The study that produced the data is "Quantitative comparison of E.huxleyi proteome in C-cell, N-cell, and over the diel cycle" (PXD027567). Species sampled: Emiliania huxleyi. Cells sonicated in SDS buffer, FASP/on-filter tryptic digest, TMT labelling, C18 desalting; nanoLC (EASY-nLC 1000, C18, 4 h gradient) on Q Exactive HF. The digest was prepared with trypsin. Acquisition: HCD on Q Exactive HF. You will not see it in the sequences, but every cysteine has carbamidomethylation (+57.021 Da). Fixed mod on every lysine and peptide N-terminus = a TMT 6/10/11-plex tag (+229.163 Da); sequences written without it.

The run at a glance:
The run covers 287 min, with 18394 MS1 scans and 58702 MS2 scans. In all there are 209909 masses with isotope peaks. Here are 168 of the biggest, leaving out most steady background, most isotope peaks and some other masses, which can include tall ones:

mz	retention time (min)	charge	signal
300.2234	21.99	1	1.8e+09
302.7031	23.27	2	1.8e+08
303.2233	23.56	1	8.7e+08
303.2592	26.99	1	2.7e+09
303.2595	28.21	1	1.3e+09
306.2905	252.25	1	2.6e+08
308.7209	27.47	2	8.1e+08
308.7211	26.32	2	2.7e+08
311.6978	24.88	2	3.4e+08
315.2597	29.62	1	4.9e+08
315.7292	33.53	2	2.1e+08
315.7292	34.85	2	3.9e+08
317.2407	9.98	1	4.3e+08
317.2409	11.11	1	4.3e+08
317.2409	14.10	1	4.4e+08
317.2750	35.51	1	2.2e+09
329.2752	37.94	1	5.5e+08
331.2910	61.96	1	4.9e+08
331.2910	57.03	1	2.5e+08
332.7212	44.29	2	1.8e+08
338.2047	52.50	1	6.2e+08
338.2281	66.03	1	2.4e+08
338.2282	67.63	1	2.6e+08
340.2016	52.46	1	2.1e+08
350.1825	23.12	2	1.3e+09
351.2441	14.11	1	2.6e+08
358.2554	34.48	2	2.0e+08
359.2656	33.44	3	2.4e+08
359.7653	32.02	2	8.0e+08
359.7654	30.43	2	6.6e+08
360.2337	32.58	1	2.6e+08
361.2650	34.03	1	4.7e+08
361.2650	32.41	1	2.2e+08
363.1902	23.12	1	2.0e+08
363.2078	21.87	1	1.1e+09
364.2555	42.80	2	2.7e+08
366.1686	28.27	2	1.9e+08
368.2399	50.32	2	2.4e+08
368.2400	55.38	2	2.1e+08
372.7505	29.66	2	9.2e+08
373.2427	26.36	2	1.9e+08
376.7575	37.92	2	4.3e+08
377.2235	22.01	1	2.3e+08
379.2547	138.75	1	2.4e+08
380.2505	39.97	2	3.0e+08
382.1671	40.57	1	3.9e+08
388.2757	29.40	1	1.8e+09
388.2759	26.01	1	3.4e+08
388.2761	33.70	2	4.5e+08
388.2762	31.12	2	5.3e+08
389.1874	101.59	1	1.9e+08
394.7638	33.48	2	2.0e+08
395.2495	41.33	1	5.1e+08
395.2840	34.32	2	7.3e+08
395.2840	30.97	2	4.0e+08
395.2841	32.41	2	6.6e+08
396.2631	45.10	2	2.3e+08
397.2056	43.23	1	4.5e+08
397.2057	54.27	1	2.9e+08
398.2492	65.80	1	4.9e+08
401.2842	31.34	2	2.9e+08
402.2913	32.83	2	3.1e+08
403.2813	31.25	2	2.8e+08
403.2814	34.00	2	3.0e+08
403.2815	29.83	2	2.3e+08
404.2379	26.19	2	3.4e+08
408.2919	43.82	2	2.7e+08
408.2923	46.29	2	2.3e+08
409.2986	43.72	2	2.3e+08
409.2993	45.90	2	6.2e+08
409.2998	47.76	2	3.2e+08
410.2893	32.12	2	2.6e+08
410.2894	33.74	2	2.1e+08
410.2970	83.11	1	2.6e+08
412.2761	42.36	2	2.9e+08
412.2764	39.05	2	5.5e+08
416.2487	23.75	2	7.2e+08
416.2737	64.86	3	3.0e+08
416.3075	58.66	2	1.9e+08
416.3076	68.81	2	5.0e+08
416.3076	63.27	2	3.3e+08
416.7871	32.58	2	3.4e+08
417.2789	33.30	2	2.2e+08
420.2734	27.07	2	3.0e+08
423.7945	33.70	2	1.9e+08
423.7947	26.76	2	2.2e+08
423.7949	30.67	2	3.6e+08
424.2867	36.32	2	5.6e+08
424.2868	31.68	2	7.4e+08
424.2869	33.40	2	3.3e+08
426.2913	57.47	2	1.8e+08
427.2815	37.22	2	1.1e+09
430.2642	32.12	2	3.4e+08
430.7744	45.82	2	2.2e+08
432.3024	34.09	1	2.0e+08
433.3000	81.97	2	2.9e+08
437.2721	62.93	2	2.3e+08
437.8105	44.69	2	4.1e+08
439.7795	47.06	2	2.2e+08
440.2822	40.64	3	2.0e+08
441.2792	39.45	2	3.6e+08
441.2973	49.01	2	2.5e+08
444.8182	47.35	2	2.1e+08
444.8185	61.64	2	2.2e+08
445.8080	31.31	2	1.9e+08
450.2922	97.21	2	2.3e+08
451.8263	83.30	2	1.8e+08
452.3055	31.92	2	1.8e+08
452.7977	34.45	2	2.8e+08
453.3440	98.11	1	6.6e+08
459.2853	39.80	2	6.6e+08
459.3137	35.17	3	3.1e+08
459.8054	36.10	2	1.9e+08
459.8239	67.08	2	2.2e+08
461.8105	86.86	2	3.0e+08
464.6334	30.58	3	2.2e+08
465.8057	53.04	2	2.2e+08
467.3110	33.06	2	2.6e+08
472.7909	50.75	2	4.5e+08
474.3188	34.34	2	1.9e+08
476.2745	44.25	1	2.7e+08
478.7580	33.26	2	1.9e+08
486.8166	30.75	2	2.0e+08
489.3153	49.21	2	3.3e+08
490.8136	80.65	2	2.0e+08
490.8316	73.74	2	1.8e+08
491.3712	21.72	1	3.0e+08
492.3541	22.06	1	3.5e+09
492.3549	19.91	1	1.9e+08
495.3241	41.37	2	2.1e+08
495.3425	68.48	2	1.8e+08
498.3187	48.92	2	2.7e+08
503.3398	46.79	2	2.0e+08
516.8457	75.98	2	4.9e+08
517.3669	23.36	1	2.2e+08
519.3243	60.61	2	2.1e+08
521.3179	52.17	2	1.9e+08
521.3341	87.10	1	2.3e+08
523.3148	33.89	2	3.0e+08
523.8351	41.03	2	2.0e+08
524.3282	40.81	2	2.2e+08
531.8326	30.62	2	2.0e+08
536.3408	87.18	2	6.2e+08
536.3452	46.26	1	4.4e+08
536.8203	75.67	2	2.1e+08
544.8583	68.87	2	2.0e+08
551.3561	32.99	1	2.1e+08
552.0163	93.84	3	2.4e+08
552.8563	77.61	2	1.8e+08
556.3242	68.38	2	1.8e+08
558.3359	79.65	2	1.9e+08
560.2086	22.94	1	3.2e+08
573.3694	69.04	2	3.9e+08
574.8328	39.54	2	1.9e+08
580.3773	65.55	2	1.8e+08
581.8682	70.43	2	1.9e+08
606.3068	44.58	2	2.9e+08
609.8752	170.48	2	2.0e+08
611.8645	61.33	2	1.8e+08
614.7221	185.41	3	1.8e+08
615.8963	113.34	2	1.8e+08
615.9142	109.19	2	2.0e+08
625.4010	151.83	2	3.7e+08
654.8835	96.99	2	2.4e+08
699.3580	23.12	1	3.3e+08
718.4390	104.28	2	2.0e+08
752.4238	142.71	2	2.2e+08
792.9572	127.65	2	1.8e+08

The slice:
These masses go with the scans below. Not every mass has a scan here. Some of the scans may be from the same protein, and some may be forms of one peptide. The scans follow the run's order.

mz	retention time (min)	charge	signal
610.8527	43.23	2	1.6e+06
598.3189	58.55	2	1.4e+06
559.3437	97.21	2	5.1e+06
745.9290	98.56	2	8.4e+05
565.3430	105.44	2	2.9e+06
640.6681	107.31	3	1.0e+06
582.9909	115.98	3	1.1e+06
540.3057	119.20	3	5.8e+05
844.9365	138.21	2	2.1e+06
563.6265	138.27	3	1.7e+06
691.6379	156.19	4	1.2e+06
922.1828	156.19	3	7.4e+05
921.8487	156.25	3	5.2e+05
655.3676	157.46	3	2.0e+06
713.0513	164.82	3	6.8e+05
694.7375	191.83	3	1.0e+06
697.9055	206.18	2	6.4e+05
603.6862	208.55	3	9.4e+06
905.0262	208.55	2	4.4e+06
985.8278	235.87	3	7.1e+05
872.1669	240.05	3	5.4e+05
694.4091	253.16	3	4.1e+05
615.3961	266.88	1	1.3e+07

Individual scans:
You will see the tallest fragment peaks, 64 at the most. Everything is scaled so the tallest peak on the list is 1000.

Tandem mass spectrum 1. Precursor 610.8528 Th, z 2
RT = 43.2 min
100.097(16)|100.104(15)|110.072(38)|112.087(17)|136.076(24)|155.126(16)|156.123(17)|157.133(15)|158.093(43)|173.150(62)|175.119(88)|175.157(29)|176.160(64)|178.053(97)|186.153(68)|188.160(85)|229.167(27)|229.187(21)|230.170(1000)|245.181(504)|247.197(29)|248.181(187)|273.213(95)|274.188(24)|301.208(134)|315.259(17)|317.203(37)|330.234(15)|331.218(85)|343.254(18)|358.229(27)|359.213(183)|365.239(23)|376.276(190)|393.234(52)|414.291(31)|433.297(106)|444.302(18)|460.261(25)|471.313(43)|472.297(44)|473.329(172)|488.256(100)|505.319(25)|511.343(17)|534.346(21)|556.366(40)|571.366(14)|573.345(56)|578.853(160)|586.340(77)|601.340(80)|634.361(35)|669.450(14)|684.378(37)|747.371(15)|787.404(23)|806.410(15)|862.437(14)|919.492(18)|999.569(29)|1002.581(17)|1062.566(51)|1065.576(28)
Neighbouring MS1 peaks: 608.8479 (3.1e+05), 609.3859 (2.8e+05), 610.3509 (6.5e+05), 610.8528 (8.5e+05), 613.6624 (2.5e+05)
Interpreted peaks: y1 = 376.276, y2 = 505.319, y3 = 634.361, y5 = 806.410, y6 = 919.492, b1 = 301.208, b2 = 414.291, b3 = 471.313, b4 = 586.340, a1 = 273.213, parent-H2O++ = 601.340, intact tag = 230.170
Best candidate: ALGDEEK with an M+1 precursor
Estimated confidence: 75%
Could also be: -

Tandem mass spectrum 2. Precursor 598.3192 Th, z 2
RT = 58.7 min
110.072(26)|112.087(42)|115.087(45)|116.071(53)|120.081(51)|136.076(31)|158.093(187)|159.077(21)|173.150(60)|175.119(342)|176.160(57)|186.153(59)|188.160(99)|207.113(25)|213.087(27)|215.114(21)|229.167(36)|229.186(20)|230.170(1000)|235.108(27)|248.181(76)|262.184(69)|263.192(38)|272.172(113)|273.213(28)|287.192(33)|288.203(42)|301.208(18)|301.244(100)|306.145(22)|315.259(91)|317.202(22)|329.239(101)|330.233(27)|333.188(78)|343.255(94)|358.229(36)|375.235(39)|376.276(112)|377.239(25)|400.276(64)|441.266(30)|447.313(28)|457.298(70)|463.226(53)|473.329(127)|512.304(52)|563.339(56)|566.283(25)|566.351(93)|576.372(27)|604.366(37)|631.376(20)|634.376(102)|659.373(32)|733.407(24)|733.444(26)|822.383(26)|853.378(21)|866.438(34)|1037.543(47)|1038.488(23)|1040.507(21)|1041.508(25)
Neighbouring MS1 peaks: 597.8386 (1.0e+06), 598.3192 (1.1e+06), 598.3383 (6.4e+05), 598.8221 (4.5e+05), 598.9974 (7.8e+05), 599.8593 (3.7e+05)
Interpreted peaks: y1 = 175.119, y5 = 463.226, y8 = 853.378, b1 = 343.255, b2 = 457.298, b3 = 604.366, b4 = 733.407, y1-NH3 = 158.093, y2-NH3 = 215.114, a1 = 315.259, a3 = 576.372, imm. R-NH3 = 112.087, imm. F = 120.081, intact tag = 230.170
Best candidate: INFESGSGR
Estimated confidence: 98%
Could also be: -
Protein: SKI-interacting protein SKIP SNW domain-containing protein (EHUX00137_LOCUS28543, A0A6U8RC26)
Likely co-fragmented peptide: VAYAVESAR, charge 2, m/z 597.84; its peaks: y3 = 333.188, b2 = 400.276, b3 = 563.339, b4 = 634.376, b5 = 733.444, y8 = 866.438

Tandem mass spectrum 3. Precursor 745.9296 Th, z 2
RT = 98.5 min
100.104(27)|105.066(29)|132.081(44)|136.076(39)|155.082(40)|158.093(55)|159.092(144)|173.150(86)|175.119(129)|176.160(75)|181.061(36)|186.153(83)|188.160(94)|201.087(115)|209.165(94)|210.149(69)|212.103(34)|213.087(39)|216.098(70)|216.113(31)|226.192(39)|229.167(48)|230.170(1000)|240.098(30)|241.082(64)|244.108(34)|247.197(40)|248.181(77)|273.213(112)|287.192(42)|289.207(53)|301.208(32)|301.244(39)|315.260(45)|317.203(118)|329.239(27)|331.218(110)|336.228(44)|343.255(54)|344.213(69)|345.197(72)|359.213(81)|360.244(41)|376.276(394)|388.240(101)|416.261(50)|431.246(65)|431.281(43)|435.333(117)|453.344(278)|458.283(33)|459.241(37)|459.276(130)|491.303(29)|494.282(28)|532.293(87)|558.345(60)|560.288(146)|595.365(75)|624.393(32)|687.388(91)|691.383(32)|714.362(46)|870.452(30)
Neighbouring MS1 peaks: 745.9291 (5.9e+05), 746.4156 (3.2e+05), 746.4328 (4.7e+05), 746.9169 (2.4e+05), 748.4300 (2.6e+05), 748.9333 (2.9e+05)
Interpreted peaks: y1 = 376.276, y2 = 491.303, y4 = 691.383, b1 = 317.203, b2 = 388.240, b3 = 459.276, b4 = 558.345, b5 = 687.388, a1 = 289.207, a2 = 360.244, a3 = 431.281, intact tag = 230.170
Best candidate: SAAVELAEDK
Estimated confidence: 99%
Could also be: -
Protein: 3-hydroxyisobutyryl-coenzyme A hydrolase (EHUX00137_LOCUS6858, A0A7S3RS30)

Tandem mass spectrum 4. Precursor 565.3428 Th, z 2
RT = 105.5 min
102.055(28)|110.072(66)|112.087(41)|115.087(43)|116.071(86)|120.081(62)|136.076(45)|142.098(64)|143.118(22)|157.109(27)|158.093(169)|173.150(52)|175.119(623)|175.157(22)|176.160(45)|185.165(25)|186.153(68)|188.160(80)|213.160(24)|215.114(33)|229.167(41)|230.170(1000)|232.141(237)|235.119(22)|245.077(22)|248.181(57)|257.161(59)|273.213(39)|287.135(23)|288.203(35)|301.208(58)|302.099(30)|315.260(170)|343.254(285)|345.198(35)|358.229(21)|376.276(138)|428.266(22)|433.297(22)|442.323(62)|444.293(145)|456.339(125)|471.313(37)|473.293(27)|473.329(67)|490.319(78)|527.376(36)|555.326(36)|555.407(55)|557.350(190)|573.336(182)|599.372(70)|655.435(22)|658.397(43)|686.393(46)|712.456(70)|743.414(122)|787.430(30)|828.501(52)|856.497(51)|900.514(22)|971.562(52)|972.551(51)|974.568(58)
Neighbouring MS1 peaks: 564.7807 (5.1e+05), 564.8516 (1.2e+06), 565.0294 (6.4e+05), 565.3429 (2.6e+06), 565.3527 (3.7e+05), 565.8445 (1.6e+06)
Interpreted peaks: y1 = 175.119, y4 = 444.293, y5 = 573.336, y7 = 787.430, b1 = 343.254, b2 = 442.323, b3 = 557.350, b4 = 686.393, b5 = 743.414, b6 = 856.497, y1-H2O = 157.109, y1-NH3 = 158.093, y2-NH3 = 257.161, y5-H2O = 555.326, a1 = 315.260, a4 = 658.397, a6 = 828.501, int(DEG) = 302.099, imm. E = 102.055, imm. R-NH3 = 112.087, intact tag = 230.170
Best candidate: LVDEGLVR
Estimated confidence: 99%
Could also be: -
Protein: NADP-dependent oxidoreductase domain-containing protein (EMIHUDRAFT_310116, R1EIX1)

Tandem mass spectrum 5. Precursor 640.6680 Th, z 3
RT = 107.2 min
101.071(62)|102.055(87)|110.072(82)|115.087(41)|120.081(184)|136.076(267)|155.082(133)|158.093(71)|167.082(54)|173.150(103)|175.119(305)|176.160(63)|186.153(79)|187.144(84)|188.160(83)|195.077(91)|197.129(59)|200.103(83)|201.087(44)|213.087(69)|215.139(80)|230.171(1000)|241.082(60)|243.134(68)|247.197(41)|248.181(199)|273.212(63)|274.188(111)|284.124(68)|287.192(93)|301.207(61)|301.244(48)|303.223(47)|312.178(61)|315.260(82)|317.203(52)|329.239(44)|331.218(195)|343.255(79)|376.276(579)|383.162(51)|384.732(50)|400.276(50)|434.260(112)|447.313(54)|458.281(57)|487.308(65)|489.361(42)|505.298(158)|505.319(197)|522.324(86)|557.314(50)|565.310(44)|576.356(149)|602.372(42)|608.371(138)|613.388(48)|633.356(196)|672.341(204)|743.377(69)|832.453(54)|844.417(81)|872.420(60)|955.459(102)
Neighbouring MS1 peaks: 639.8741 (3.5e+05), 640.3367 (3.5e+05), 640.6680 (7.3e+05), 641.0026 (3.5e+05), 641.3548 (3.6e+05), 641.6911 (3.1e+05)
Interpreted peaks: y1 = 376.276, y2 = 505.319, y3 = 576.356, b1 = 331.218, b3 = 557.314, b4 = 672.341, b5 = 743.377, b6 = 872.420, y2-H2O = 487.308, b7-H2O = 955.459, a1 = 303.223, a2 = 400.276, imm. E = 102.055, intact tag = 230.171
Best candidate: TPEDAETLEEAEK
Estimated confidence: 99%
Could also be: -
Protein: Regulator of microtubule dynamics protein 1 (EMIHUDRAFT_235994, R1EL48)

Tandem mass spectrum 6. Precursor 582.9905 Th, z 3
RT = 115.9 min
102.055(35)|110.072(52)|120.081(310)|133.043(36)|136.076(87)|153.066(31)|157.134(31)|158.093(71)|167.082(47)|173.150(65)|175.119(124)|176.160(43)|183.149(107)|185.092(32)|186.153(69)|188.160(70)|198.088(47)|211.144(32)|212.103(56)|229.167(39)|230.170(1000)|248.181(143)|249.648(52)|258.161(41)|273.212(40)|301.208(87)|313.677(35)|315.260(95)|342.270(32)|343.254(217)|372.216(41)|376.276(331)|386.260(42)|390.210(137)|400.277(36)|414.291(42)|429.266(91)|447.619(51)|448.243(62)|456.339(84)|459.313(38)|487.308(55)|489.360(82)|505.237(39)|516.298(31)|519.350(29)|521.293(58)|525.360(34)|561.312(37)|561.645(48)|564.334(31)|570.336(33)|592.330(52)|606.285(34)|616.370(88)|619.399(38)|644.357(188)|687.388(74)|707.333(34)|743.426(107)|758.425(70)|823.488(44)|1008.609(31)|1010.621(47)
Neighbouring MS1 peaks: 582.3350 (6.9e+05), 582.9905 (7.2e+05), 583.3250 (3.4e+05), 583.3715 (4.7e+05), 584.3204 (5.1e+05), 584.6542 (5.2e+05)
Interpreted peaks: y1 = 175.119, y4 = 390.210, y5 = 505.237, y6 = 606.285, y7 = 707.333, b1 = 301.208, b2 = 429.266, b3 = 516.298, b4 = 644.357, b5 = 743.426, y1-NH3 = 158.093, a1 = 273.212, intact tag = 230.170
Best candidate: AQSQVLALTTDASGR
Estimated confidence: 99%
Could also be: -
Protein: SKI-interacting protein SKIP SNW domain-containing protein (EHUX00137_LOCUS28543, A0A6U8RC26)

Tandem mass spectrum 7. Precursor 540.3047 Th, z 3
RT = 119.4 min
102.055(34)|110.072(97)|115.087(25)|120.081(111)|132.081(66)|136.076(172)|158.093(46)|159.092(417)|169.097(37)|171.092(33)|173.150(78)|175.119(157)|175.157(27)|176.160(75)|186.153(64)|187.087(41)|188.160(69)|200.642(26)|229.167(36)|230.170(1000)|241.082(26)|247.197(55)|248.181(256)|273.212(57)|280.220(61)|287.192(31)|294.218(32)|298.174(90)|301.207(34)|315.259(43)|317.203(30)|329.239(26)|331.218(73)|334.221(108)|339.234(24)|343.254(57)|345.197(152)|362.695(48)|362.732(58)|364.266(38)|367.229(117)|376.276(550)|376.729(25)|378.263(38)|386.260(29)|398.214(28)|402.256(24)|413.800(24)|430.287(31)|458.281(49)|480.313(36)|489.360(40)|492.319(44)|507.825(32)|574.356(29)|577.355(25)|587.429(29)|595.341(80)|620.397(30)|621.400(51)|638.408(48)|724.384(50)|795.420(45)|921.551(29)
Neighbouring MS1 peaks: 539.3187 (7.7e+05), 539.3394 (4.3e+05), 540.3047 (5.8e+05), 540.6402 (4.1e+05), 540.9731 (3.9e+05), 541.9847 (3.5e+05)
Interpreted peaks: y1 = 376.276, y3 = 638.408, b1 = 367.229, b2 = 480.313, b3 = 595.341, b3++ = 298.174, b4 = 724.384, b4++ = 362.695, b5 = 795.420, b5++ = 398.214, y3-H2O = 620.397, a1 = 339.234, imm. E = 102.055, imm. H = 110.072, imm. Y = 136.076, imm. W = 159.092, intact tag = 230.170
Best candidate: HIDEAWVYK
Estimated confidence: 99%
Could also be: -
Protein: NADP-dependent oxidoreductase domain-containing protein (EMIHUDRAFT_310116, R1EIX1)

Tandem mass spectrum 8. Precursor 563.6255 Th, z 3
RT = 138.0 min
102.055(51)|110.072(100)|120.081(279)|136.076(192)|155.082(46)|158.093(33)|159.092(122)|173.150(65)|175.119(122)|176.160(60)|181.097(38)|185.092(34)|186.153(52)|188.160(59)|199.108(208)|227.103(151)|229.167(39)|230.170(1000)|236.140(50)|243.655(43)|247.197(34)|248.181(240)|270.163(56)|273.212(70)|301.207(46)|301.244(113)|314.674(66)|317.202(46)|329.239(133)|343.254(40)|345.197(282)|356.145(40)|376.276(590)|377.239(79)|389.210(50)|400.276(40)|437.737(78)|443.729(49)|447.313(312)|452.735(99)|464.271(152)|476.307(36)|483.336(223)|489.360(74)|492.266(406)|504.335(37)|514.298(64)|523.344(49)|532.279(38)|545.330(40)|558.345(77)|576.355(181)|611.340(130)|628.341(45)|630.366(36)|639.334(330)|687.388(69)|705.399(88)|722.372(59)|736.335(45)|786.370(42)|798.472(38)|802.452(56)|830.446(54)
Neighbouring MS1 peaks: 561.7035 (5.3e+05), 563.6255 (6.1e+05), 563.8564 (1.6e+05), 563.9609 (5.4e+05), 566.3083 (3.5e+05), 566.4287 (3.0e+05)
Interpreted peaks: y1 = 376.276, y2 = 447.313, y3 = 576.355, y4 = 705.399, y5 = 802.452, b1 = 345.197, b2 = 492.266, b3 = 639.334, b4 = 786.370, y3-H2O = 558.345, y4-H2O = 687.388, b4-CH4SO = 722.372, a1 = 317.202, a2 = 464.271, a3 = 611.340, int(TP-H2O) = 181.097, int(TP) = 199.108, int(PE) = 227.103, int(PEE) = 356.145, imm. E = 102.055, imm. F = 120.081, intact tag = 230.170
Best candidate: DFFM[Oxidation]TPEEAK
Estimated confidence: 99%
Could also be: -
Protein: ATP-dependent Clp protease proteolytic subunit (EMIHUDRAFT_465547, R1DCS9)

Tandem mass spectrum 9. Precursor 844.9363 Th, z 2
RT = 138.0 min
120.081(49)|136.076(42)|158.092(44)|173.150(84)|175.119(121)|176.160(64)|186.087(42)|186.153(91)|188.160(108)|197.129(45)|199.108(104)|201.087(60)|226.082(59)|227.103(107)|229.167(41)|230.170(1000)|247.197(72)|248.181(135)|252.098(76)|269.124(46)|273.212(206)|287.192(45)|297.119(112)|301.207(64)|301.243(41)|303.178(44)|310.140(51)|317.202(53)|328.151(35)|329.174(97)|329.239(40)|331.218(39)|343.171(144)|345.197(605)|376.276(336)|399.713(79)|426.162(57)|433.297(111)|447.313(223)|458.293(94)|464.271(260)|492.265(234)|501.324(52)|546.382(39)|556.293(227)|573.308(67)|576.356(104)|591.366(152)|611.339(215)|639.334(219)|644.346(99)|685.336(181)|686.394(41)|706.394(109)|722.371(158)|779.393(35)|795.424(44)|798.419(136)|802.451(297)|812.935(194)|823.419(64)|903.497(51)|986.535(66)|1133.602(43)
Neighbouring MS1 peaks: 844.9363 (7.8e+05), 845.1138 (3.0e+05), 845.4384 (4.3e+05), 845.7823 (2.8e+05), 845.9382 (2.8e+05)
Same neutral mass as scan 8, in a different charge state and at about the same time. Shared peaks include scan 8's b1, b2, b3, y1, y2, y3 and y5.
Interpreted peaks: y1 = 376.276, y2 = 447.313, y3 = 576.356, y5 = 802.451, y6 = 903.497, b1 = 345.197, b2 = 492.265, b3 = 639.334, y7-CH4SO = 986.535, y8-CH4SO = 1133.602, b4-CH4SO = 722.371, b5-CH4SO = 823.419, a1 = 317.202, a2 = 464.271, a3 = 611.339, parent-CH4SO++ = 812.935, int(TPE-H2O) = 310.140, int(TPE) = 328.151, imm. F = 120.081, intact tag = 230.170
Best candidate: DFFM[Oxidation]TPEEAK
Estimated confidence: 99%
Could also be: -
Protein: ATP-dependent Clp protease proteolytic subunit (EMIHUDRAFT_465547, R1DCS9)

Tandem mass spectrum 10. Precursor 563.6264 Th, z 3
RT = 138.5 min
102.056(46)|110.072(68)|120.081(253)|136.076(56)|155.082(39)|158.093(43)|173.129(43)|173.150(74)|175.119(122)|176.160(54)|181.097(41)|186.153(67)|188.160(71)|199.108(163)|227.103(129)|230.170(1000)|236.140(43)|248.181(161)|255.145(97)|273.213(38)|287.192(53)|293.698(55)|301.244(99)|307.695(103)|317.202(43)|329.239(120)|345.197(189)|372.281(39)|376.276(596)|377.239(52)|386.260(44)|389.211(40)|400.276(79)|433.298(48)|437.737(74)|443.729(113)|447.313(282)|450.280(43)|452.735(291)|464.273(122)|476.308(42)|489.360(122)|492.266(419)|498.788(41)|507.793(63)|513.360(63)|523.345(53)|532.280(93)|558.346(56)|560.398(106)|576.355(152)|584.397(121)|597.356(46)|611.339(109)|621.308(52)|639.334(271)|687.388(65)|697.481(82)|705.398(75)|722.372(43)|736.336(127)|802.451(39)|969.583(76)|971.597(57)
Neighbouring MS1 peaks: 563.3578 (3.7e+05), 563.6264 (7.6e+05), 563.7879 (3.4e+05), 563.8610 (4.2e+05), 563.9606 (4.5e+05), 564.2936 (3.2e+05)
The same neutral mass as scan 9, in a different charge state. Shared peaks include scan 9's b1, b2, b3, y1, y2, y3 and y5.
Interpreted peaks: y1 = 376.276, y2 = 447.313, y3 = 576.355, y4 = 705.398, y5 = 802.451, b1 = 345.197, b2 = 492.266, b3 = 639.334, y3-H2O = 558.346, y4-H2O = 687.388, b4-CH4SO = 722.372, a1 = 317.202, a2 = 464.273, a3 = 611.339, imm. E = 102.056, imm. F = 120.081, intact tag = 230.170
Best candidate: DFFM[Oxidation]TPEEAK
Estimated confidence: 99%
Could also be: -
Protein: ATP-dependent Clp protease proteolytic subunit (EMIHUDRAFT_465547, R1DCS9)

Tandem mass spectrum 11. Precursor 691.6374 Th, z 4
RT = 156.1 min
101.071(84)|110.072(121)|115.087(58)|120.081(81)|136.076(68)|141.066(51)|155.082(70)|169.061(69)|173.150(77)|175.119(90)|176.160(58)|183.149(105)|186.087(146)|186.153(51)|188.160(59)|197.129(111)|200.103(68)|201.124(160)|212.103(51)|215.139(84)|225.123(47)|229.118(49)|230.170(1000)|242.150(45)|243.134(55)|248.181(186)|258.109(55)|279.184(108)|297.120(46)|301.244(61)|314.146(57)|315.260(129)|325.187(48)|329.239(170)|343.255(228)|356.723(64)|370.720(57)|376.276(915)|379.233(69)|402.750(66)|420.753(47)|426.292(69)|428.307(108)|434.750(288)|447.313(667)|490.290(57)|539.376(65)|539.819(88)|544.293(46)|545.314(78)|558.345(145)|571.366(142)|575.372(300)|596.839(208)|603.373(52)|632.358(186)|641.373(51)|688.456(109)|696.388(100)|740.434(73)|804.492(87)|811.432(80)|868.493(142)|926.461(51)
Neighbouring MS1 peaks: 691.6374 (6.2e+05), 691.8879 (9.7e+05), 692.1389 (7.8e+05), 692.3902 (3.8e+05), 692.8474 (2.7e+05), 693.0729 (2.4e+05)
Interpreted peaks: y1 = 376.276, y2 = 447.313, y3 = 575.372, y4 = 688.456, b1 = 343.255, b2 = 490.290, b3 = 603.373, b4 = 740.434, b4++ = 370.720, b5 = 868.493, b5++ = 434.750, b7++ = 539.819, b9++ = 596.839, b10++ = 632.358, b11++ = 696.388, y3-NH3 = 558.345, b2-CH4SO = 426.292, b3-CH4SO = 539.376, b5-CH4SO = 804.492, a1 = 315.260, int(QG) = 186.087, int(AQ) = 200.103, int(DI-CO) = 201.124, int(IE-CO) = 215.139, int(IE-H2O) = 225.123, int(DI) = 229.118, int(IQ) = 242.150, int(IE) = 243.134, int(AAD) = 258.109, int(QGQ) = 314.146, int(PLGG) = 325.187, imm. Q = 101.071, imm. H = 110.072, intact tag = 230.170
Best candidate: IM[Oxidation]IHQPLGGAQGQAADIEIQAK
Estimated confidence: 99%
Could also be: -
Protein: ATP-dependent Clp protease proteolytic subunit (EMIHUDRAFT_465547, R1DCS9)

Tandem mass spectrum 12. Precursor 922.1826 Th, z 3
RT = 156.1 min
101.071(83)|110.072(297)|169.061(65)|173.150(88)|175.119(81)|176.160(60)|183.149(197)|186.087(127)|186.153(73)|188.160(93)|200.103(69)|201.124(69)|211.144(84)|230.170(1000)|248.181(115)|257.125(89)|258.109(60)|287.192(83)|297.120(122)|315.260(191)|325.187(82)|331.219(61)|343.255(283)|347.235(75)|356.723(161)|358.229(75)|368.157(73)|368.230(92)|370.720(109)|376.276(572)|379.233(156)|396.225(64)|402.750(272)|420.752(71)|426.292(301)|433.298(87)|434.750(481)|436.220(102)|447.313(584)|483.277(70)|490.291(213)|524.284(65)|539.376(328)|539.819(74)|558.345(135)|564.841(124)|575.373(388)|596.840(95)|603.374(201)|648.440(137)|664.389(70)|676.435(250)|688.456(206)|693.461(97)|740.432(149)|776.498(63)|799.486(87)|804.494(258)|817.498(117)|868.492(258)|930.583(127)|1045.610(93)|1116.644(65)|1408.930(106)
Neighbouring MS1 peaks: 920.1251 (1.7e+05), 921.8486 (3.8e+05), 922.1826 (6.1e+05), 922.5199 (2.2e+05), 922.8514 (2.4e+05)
Interpreted peaks: y1 = 376.276, y2 = 447.313, y3 = 575.373, y4 = 688.456, y5 = 817.498, y6 = 930.583, y7 = 1045.610, y8 = 1116.644, b1 = 343.255, b2 = 490.291, b3 = 603.374, b4 = 740.432, b4++ = 370.720, b5 = 868.492, b5++ = 434.750, b6++ = 483.277, b7++ = 539.819, b9++ = 596.840, y3-NH3 = 558.345, y5-H2O = 799.486, b2-CH4SO = 426.292, b3-CH4SO = 539.376, b4-CH4SO = 676.435, b5-CH4SO = 804.494, a1 = 315.260, int(PL-CO) = 183.149, int(QG) = 186.087, int(AQ) = 200.103, int(PL) = 211.144, int(GAQ) = 257.125, int(AAD) = 258.109, int(PLGG) = 325.187, int(QPLG) = 396.225, int(PLGGAQ) = 524.284, imm. Q = 101.071, imm. H = 110.072, intact tag = 230.170
Best candidate: IM[Oxidation]IHQPLGGAQGQAADIEIQAK with an M+1 precursor
Estimated confidence: 99%
Could also be: -
Protein: ATP-dependent Clp protease proteolytic subunit (EMIHUDRAFT_465547, R1DCS9)

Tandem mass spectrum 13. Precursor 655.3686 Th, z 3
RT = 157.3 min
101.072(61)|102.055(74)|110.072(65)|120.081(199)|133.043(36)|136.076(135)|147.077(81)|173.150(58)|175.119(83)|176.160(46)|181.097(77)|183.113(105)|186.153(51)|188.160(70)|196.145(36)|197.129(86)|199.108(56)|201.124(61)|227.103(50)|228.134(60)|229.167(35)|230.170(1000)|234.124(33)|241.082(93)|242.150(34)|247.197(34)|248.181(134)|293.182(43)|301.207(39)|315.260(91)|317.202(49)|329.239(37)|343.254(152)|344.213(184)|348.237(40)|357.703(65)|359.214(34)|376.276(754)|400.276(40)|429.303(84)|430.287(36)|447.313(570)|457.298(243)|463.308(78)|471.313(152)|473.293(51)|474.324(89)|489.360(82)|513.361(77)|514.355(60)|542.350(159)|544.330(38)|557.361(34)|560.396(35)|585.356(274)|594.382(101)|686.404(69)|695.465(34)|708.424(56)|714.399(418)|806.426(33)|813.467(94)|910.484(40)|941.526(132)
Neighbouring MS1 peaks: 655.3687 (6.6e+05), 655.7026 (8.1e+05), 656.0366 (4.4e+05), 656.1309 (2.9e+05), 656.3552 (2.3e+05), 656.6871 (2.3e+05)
Interpreted peaks: y1 = 376.276, y2 = 447.313, y3 = 594.382, y4 = 708.424, y6 = 910.484, b1 = 344.213, b2 = 457.298, b3 = 585.356, b4 = 714.399, b5 = 813.467, b6 = 941.526, y2-NH3 = 430.287, y5-NH3 = 806.426, a2 = 429.303, a3 = 557.361, a4 = 686.404, int(IS-H2O) = 183.113, int(IS) = 201.124, int(VQ) = 228.134, int(LQ) = 242.150, imm. Q = 101.072, imm. E = 102.055, imm. F = 120.081, intact tag = 230.170
Best candidate: NLQEVQISDNFAK
Estimated confidence: 99%
Could also be: -
Protein: SKI-interacting protein SKIP SNW domain-containing protein (EHUX00137_LOCUS28543, A0A6U8RC26)

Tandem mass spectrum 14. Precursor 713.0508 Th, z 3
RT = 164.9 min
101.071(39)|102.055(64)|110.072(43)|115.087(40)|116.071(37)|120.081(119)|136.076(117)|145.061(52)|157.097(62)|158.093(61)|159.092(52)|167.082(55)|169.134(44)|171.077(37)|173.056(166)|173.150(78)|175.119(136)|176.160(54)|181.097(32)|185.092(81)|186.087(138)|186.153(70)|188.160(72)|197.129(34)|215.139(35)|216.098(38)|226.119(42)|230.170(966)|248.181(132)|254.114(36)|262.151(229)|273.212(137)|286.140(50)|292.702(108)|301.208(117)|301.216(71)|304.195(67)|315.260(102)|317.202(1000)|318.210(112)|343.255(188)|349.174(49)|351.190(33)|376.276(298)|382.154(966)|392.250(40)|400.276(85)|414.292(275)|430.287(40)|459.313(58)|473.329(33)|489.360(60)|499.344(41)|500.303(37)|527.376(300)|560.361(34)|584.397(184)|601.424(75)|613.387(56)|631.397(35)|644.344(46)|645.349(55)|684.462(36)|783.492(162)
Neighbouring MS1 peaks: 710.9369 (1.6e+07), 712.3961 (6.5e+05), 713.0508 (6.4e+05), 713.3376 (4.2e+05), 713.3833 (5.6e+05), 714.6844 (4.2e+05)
Interpreted peaks: y1 = 175.119, y2 = 262.151, b1 = 343.255, b2 = 414.292, b3 = 527.376, b4 = 584.397, b6 = 783.492, y1-NH3 = 158.093, a1 = 315.260, imm. Q = 101.071, imm. E = 102.055, imm. Y = 136.076, intact tag = 230.170
Best candidate: IALGQAVPSSTETLYDSR
Estimated confidence: 90%
Could also be: -
Protein: SKI-interacting protein SKIP SNW domain-containing protein (EHUX00137_LOCUS28543, A0A6U8RC26)

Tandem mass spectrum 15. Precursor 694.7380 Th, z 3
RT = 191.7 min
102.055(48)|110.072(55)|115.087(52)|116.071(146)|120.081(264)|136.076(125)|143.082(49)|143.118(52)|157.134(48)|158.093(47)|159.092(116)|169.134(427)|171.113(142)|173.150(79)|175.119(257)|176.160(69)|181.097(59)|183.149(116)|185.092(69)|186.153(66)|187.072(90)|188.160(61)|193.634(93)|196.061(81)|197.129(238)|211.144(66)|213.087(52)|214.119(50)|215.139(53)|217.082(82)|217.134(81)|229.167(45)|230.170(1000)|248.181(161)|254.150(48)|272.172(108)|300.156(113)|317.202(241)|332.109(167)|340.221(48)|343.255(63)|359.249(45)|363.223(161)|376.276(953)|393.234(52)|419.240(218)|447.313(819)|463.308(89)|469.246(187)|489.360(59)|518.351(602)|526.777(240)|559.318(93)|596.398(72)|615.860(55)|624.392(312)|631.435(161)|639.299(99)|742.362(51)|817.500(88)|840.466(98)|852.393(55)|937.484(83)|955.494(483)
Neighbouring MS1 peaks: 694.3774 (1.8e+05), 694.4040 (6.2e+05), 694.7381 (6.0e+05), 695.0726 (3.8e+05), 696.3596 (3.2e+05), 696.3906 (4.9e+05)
Interpreted peaks: y1 = 376.276, y2 = 447.313, y3 = 518.351, y4 = 631.435, y6 = 817.500, b1 = 317.202, b4 = 624.392, b6 = 840.466, b7 = 955.494, y1-NH3 = 359.249, b7-H2O = 937.484, a4 = 596.398, int(IGE) = 300.156, int(TDD) = 332.109, int(PPLTDD) = 639.299, imm. E = 102.055, intact tag = 230.170
Best candidate: SPPLTDDPVIGEIAAK with an M+1 precursor
Estimated confidence: 99%
Could also be: -
Protein: NADP-dependent oxidoreductase domain-containing protein (EMIHUDRAFT_310116, R1EIX1)

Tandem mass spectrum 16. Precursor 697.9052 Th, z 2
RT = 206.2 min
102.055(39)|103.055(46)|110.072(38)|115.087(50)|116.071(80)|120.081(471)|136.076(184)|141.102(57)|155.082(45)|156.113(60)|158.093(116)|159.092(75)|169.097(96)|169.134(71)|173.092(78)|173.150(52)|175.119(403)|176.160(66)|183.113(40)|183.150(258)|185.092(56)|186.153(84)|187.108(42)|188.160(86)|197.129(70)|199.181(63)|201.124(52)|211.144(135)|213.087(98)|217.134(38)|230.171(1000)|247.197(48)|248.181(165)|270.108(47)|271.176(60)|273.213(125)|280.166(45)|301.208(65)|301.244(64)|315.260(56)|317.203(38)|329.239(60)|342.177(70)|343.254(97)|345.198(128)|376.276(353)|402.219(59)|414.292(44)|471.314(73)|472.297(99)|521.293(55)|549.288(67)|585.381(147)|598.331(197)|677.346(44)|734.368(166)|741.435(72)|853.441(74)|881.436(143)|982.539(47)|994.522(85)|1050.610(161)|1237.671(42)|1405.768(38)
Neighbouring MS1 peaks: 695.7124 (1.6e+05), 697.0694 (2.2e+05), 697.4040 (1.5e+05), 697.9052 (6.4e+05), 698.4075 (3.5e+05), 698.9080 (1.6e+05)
Interpreted peaks: y1 = 175.119, y9 = 1050.610, b1 = 345.198, b2 = 402.219, b3 = 549.288, b4 = 677.346, b5 = 734.368, b6 = 881.436, b7 = 994.522, y1-NH3 = 158.093, y2-NH3 = 271.176, a1 = 317.203, a3 = 521.293, a6 = 853.441, imm. F = 120.081, intact tag = 230.171
Best candidate: DGFQGFLLLR
Estimated confidence: 99%
Could also be: -
Protein: ABM domain-containing protein (EMIHUDRAFT_446613, R1D1U8)

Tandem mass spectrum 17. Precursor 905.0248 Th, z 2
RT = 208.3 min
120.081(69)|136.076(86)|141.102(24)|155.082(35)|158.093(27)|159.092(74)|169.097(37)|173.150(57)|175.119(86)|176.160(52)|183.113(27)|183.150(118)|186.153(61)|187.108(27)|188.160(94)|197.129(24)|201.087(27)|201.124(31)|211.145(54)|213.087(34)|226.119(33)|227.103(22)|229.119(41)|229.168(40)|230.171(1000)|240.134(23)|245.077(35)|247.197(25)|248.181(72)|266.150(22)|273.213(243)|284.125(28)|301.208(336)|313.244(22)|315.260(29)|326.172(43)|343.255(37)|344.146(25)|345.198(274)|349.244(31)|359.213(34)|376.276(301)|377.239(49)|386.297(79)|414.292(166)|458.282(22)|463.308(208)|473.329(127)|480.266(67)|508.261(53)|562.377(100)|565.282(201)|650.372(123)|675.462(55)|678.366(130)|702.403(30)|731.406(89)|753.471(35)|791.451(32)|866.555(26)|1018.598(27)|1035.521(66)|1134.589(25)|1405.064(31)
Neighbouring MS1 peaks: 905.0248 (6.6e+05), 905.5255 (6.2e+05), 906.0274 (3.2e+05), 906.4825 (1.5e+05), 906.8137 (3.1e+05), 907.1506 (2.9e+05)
Interpreted peaks: y1 = 376.276, y2 = 463.308, y3 = 562.377, y4 = 675.462, y7 = 1018.598, b1 = 345.198, b2 = 508.261, b3 = 565.282, b4 = 678.366, b5 = 791.451, b7 = 1035.521, b8 = 1134.589, a2 = 480.266, a4 = 650.372, int(DEV) = 344.146, imm. Y = 136.076, intact tag = 230.171
Best candidate: DYGIIDEVLVSK
Estimated confidence: 99%
Could also be: -
Protein: ATP-dependent Clp protease proteolytic subunit (EMIHUDRAFT_465547, R1DCS9)

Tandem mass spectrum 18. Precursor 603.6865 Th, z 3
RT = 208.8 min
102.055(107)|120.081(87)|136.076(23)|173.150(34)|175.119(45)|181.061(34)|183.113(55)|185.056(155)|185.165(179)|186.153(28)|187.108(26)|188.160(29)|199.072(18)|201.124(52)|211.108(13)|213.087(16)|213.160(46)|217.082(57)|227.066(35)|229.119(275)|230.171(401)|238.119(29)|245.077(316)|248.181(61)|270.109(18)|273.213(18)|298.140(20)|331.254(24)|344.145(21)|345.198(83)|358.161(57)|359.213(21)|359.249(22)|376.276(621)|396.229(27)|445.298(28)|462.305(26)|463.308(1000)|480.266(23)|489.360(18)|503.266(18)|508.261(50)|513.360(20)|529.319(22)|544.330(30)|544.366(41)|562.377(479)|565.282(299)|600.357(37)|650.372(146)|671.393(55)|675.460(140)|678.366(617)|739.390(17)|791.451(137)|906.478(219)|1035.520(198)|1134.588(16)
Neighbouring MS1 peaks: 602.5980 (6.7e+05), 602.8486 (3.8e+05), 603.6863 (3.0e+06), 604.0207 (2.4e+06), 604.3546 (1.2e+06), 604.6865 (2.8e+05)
Same neutral mass as scan 17, at another charge and at about the same time. The peaks in common include scan 17's b4, b5, b7, b8, y1, y2, y3 and y4.
Interpreted peaks: y1 = 376.276, y2 = 463.308, y3 = 562.377, y4 = 675.460, b1 = 345.198, b2 = 508.261, b3 = 565.282, b4 = 678.366, b5 = 791.451, b6 = 906.478, b7 = 1035.520, b8 = 1134.588, y1-NH3 = 359.249, y2-H2O = 445.298, y3-H2O = 544.366, a2 = 480.266, a4 = 650.372, int(VL-CO) = 185.165, int(VS) = 187.108, int(ID-CO) = 201.124, int(VL) = 213.160, int(DE-CO) = 217.082, int(DE-H2O) = 227.066, int(ID) = 229.119, int(DE) = 245.077, int(DEV) = 344.145, int(IDE) = 358.161, imm. E = 102.055, imm. Y = 136.076, intact tag = 230.171
Best candidate: DYGIIDEVLVSK
Estimated confidence: 99%
Could also be: -
Protein: ATP-dependent Clp protease proteolytic subunit (EMIHUDRAFT_465547, R1DCS9)

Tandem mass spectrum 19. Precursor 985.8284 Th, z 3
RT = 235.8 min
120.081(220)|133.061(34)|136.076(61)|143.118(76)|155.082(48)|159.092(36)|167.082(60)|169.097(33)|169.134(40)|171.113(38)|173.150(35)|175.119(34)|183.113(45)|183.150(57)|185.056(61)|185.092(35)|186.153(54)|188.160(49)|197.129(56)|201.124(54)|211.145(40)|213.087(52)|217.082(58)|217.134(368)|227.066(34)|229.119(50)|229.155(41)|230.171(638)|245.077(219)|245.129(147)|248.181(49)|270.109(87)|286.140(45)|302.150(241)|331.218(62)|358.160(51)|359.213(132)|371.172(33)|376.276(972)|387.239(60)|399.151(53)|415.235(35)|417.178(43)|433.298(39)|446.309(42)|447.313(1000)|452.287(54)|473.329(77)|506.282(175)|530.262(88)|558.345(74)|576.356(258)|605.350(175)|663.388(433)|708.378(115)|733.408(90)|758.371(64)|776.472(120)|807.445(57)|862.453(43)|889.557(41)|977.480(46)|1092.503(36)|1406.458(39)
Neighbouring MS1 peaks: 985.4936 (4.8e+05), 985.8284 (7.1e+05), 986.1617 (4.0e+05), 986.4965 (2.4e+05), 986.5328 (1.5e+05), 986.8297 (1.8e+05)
Interpreted peaks: y1 = 376.276, y2 = 447.313, y3 = 576.356, y4 = 663.388, y5 = 776.472, y6 = 889.557, b1 = 359.213, b2 = 506.282, b3 = 605.350, b4 = 733.408, b5 = 862.453, b6 = 977.480, b7 = 1092.503, y3-H2O = 558.345, a1 = 331.218, int(GL-CO) = 143.118, int(GL) = 171.113, int(LS-H2O) = 183.113, int(DP-CO) = 185.092, int(LS) = 201.124, int(DP) = 213.087, int(SE) = 217.082, int(PF-CO) = 217.134, int(ED-H2O) = 227.066, int(LD) = 229.119, int(ED) = 245.077, int(PF) = 245.129, int(GLD) = 286.140, int(PFG) = 302.150, int(LDE) = 358.160, int(PFGL) = 415.235, int(DPFG) = 417.178, int(PFGLD) = 530.262, imm. F = 120.081, intact tag = 230.171
Best candidate: EFVQEDDEADPFGLDELLSEAK with an M+1 precursor
Estimated confidence: 99%
Could also be: -
Protein: SKI-interacting protein SKIP SNW domain-containing protein (EHUX00137_LOCUS28543, A0A6U8RC26)

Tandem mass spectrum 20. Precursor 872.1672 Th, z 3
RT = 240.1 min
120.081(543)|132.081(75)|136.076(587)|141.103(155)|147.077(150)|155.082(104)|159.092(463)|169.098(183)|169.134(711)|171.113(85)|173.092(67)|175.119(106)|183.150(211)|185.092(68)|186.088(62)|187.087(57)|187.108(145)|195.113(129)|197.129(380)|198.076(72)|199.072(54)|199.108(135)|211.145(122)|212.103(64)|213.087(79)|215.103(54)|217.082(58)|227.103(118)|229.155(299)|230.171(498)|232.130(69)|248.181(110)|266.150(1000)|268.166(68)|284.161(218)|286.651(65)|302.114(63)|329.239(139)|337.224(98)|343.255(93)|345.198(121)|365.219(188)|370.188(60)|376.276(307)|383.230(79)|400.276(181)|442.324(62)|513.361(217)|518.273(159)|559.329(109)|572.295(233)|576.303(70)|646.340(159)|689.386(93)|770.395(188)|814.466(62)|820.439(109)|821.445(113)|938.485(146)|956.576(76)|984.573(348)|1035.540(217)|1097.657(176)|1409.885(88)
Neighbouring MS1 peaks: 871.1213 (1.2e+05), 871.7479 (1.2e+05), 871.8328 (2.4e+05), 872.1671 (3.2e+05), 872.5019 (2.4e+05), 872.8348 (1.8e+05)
Interpreted peaks: y1 = 175.119, y5 = 572.295, y5++ = 286.651, y7 = 770.395, y9 = 938.485, y10 = 1035.540, y10++ = 518.273, b1 = 329.239, b2 = 400.276, b3 = 513.361, b5 = 814.466, b7 = 984.573, b8 = 1097.657, a7 = 956.576, int(PGG) = 212.103, int(PPA) = 266.150, int(PVS) = 284.161, int(VPPA) = 365.219, int(PVSV) = 383.230, imm. W = 159.092, intact tag = 230.171
Best candidate: VALWDGLLPVSVVPPAPTPGGWR with an M+1 precursor
Estimated confidence: 99%
Could also be: -
Protein: ABM domain-containing protein (EMIHUDRAFT_446613, R1D1U8)

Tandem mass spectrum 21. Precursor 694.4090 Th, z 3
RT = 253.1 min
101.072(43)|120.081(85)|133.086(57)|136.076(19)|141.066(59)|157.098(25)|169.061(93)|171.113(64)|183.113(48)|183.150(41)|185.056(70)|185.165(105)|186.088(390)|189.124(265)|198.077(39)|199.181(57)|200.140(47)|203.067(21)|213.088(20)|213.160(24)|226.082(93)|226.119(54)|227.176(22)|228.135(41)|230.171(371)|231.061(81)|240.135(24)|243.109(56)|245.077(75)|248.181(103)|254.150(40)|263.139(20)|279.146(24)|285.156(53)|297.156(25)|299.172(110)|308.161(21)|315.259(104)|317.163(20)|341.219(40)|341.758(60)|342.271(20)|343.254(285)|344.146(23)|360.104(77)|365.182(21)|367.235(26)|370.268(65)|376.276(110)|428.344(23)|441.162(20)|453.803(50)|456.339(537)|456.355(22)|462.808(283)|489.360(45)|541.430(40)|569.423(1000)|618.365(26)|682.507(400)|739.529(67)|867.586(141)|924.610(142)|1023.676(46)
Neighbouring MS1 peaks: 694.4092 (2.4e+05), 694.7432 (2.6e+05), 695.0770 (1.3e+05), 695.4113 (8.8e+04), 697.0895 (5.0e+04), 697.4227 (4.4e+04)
Interpreted peaks: y2 = 189.124, b1 = 343.254, b2 = 456.339, b3 = 569.423, b4 = 682.507, b5 = 739.529, b6 = 867.586, b7 = 924.610, b8 = 1023.676, y2-H2O = 171.113, a1 = 315.259, a2 = 428.344, a3 = 541.430, int(GV) = 157.098, int(LV-CO) = 185.165, int(GQ) = 186.088, int(LL-CO) = 199.181, int(NL-CO) = 200.140, int(DD-CO) = 203.067, int(LV) = 213.160, int(LL) = 227.176, int(NL) = 228.135, int(DD) = 231.061, int(GQG) = 243.109, int(DE) = 245.077, int(QGV) = 285.156, int(LGQ) = 299.172, int(NLL) = 341.219, int(DEV) = 344.146, int(DDE) = 360.104, imm. Q = 101.072, intact tag = 230.171
Best candidate: ILLLGQGVDDEVANLLVA
Estimated confidence: 99%
Could also be: -
Protein: ATP-dependent Clp protease proteolytic subunit (EMIHUDRAFT_465547, R1DCS9)

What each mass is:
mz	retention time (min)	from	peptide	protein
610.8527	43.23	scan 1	ALGDEEK with an M+1 precursor (uncertain)	-
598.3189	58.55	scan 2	INFESGSGR	SKI-interacting protein SKIP SNW domain-containing protein (A0A6U8RC26)
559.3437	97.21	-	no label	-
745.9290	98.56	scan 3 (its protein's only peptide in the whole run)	SAAVELAEDK	3-hydroxyisobutyryl-coenzyme A hydrolase (A0A7S3RS30) (rests on one peptide)
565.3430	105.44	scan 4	LVDEGLVR	NADP-dependent oxidoreductase domain-containing protein (R1EIX1)
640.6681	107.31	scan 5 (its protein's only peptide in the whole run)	TPEDAETLEEAEK	Regulator of microtubule dynamics protein 1 (R1EL48) (rests on one peptide)
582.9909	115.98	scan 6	AQSQVLALTTDASGR	SKI-interacting protein SKIP SNW domain-containing protein (A0A6U8RC26)
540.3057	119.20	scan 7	HIDEAWVYK	NADP-dependent oxidoreductase domain-containing protein (R1EIX1)
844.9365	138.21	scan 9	DFFM[Oxidation]TPEEAK	ATP-dependent Clp protease proteolytic subunit (R1DCS9)
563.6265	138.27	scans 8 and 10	DFFM[Oxidation]TPEEAK	ATP-dependent Clp protease proteolytic subunit (R1DCS9)
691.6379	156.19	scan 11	IM[Oxidation]IHQPLGGAQGQAADIEIQAK	ATP-dependent Clp protease proteolytic subunit (R1DCS9)
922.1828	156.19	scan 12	IM[Oxidation]IHQPLGGAQGQAADIEIQAK with an M+1 precursor	ATP-dependent Clp protease proteolytic subunit (R1DCS9)
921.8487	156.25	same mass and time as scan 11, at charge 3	IM[Oxidation]IHQPLGGAQGQAADIEIQAK	ATP-dependent Clp protease proteolytic subunit (R1DCS9)
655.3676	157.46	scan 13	NLQEVQISDNFAK	SKI-interacting protein SKIP SNW domain-containing protein (A0A6U8RC26)
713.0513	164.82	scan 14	IALGQAVPSSTETLYDSR	SKI-interacting protein SKIP SNW domain-containing protein (A0A6U8RC26)
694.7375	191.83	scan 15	SPPLTDDPVIGEIAAK with an M+1 precursor	NADP-dependent oxidoreductase domain-containing protein (R1EIX1)
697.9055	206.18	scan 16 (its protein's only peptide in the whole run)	DGFQGFLLLR	ABM domain-containing protein (R1D1U8) (rests on one peptide)
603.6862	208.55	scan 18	DYGIIDEVLVSK	ATP-dependent Clp protease proteolytic subunit (R1DCS9)
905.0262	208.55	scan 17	DYGIIDEVLVSK	ATP-dependent Clp protease proteolytic subunit (R1DCS9)
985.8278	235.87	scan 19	EFVQEDDEADPFGLDELLSEAK with an M+1 precursor	SKI-interacting protein SKIP SNW domain-containing protein (A0A6U8RC26)
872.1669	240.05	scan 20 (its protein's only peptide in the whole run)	VALWDGLLPVSVVPPAPTPGGWR with an M+1 precursor	ABM domain-containing protein (R1D1U8) (rests on one peptide)
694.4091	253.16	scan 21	ILLLGQGVDDEVANLLVA	ATP-dependent Clp protease proteolytic subunit (R1DCS9)
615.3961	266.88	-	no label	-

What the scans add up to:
- Scans 2, 6, 13, 14 and 19: 5 peptides of SKI-interacting protein SKIP SNW domain-containing protein (EHUX00137_LOCUS28543, A0A6U8RC26). These scans cover residues 79-93, 271-283, 397-414, 500-521 and 552-560 of its 561 residues.
- Scans 4, 7 and 15: 3 peptides of NADP-dependent oxidoreductase domain-containing protein (EMIHUDRAFT_310116, R1EIX1). These scans cover residues 30-38, 133-140 and 209-224 of its 308 residues.
- Scans 8, 9, 10, 11, 12, 17, 18 and 21: 4 peptides of ATP-dependent Clp protease proteolytic subunit (EMIHUDRAFT_465547, R1DCS9). These scans cover residues 95-112, 224-245 and 273-294 of its 308 residues.
- Scans 16 and 20: 2 peptides of ABM domain-containing protein (EMIHUDRAFT_446613, R1D1U8). These scans cover residues 15-37 and 83-92 of its 174 residues.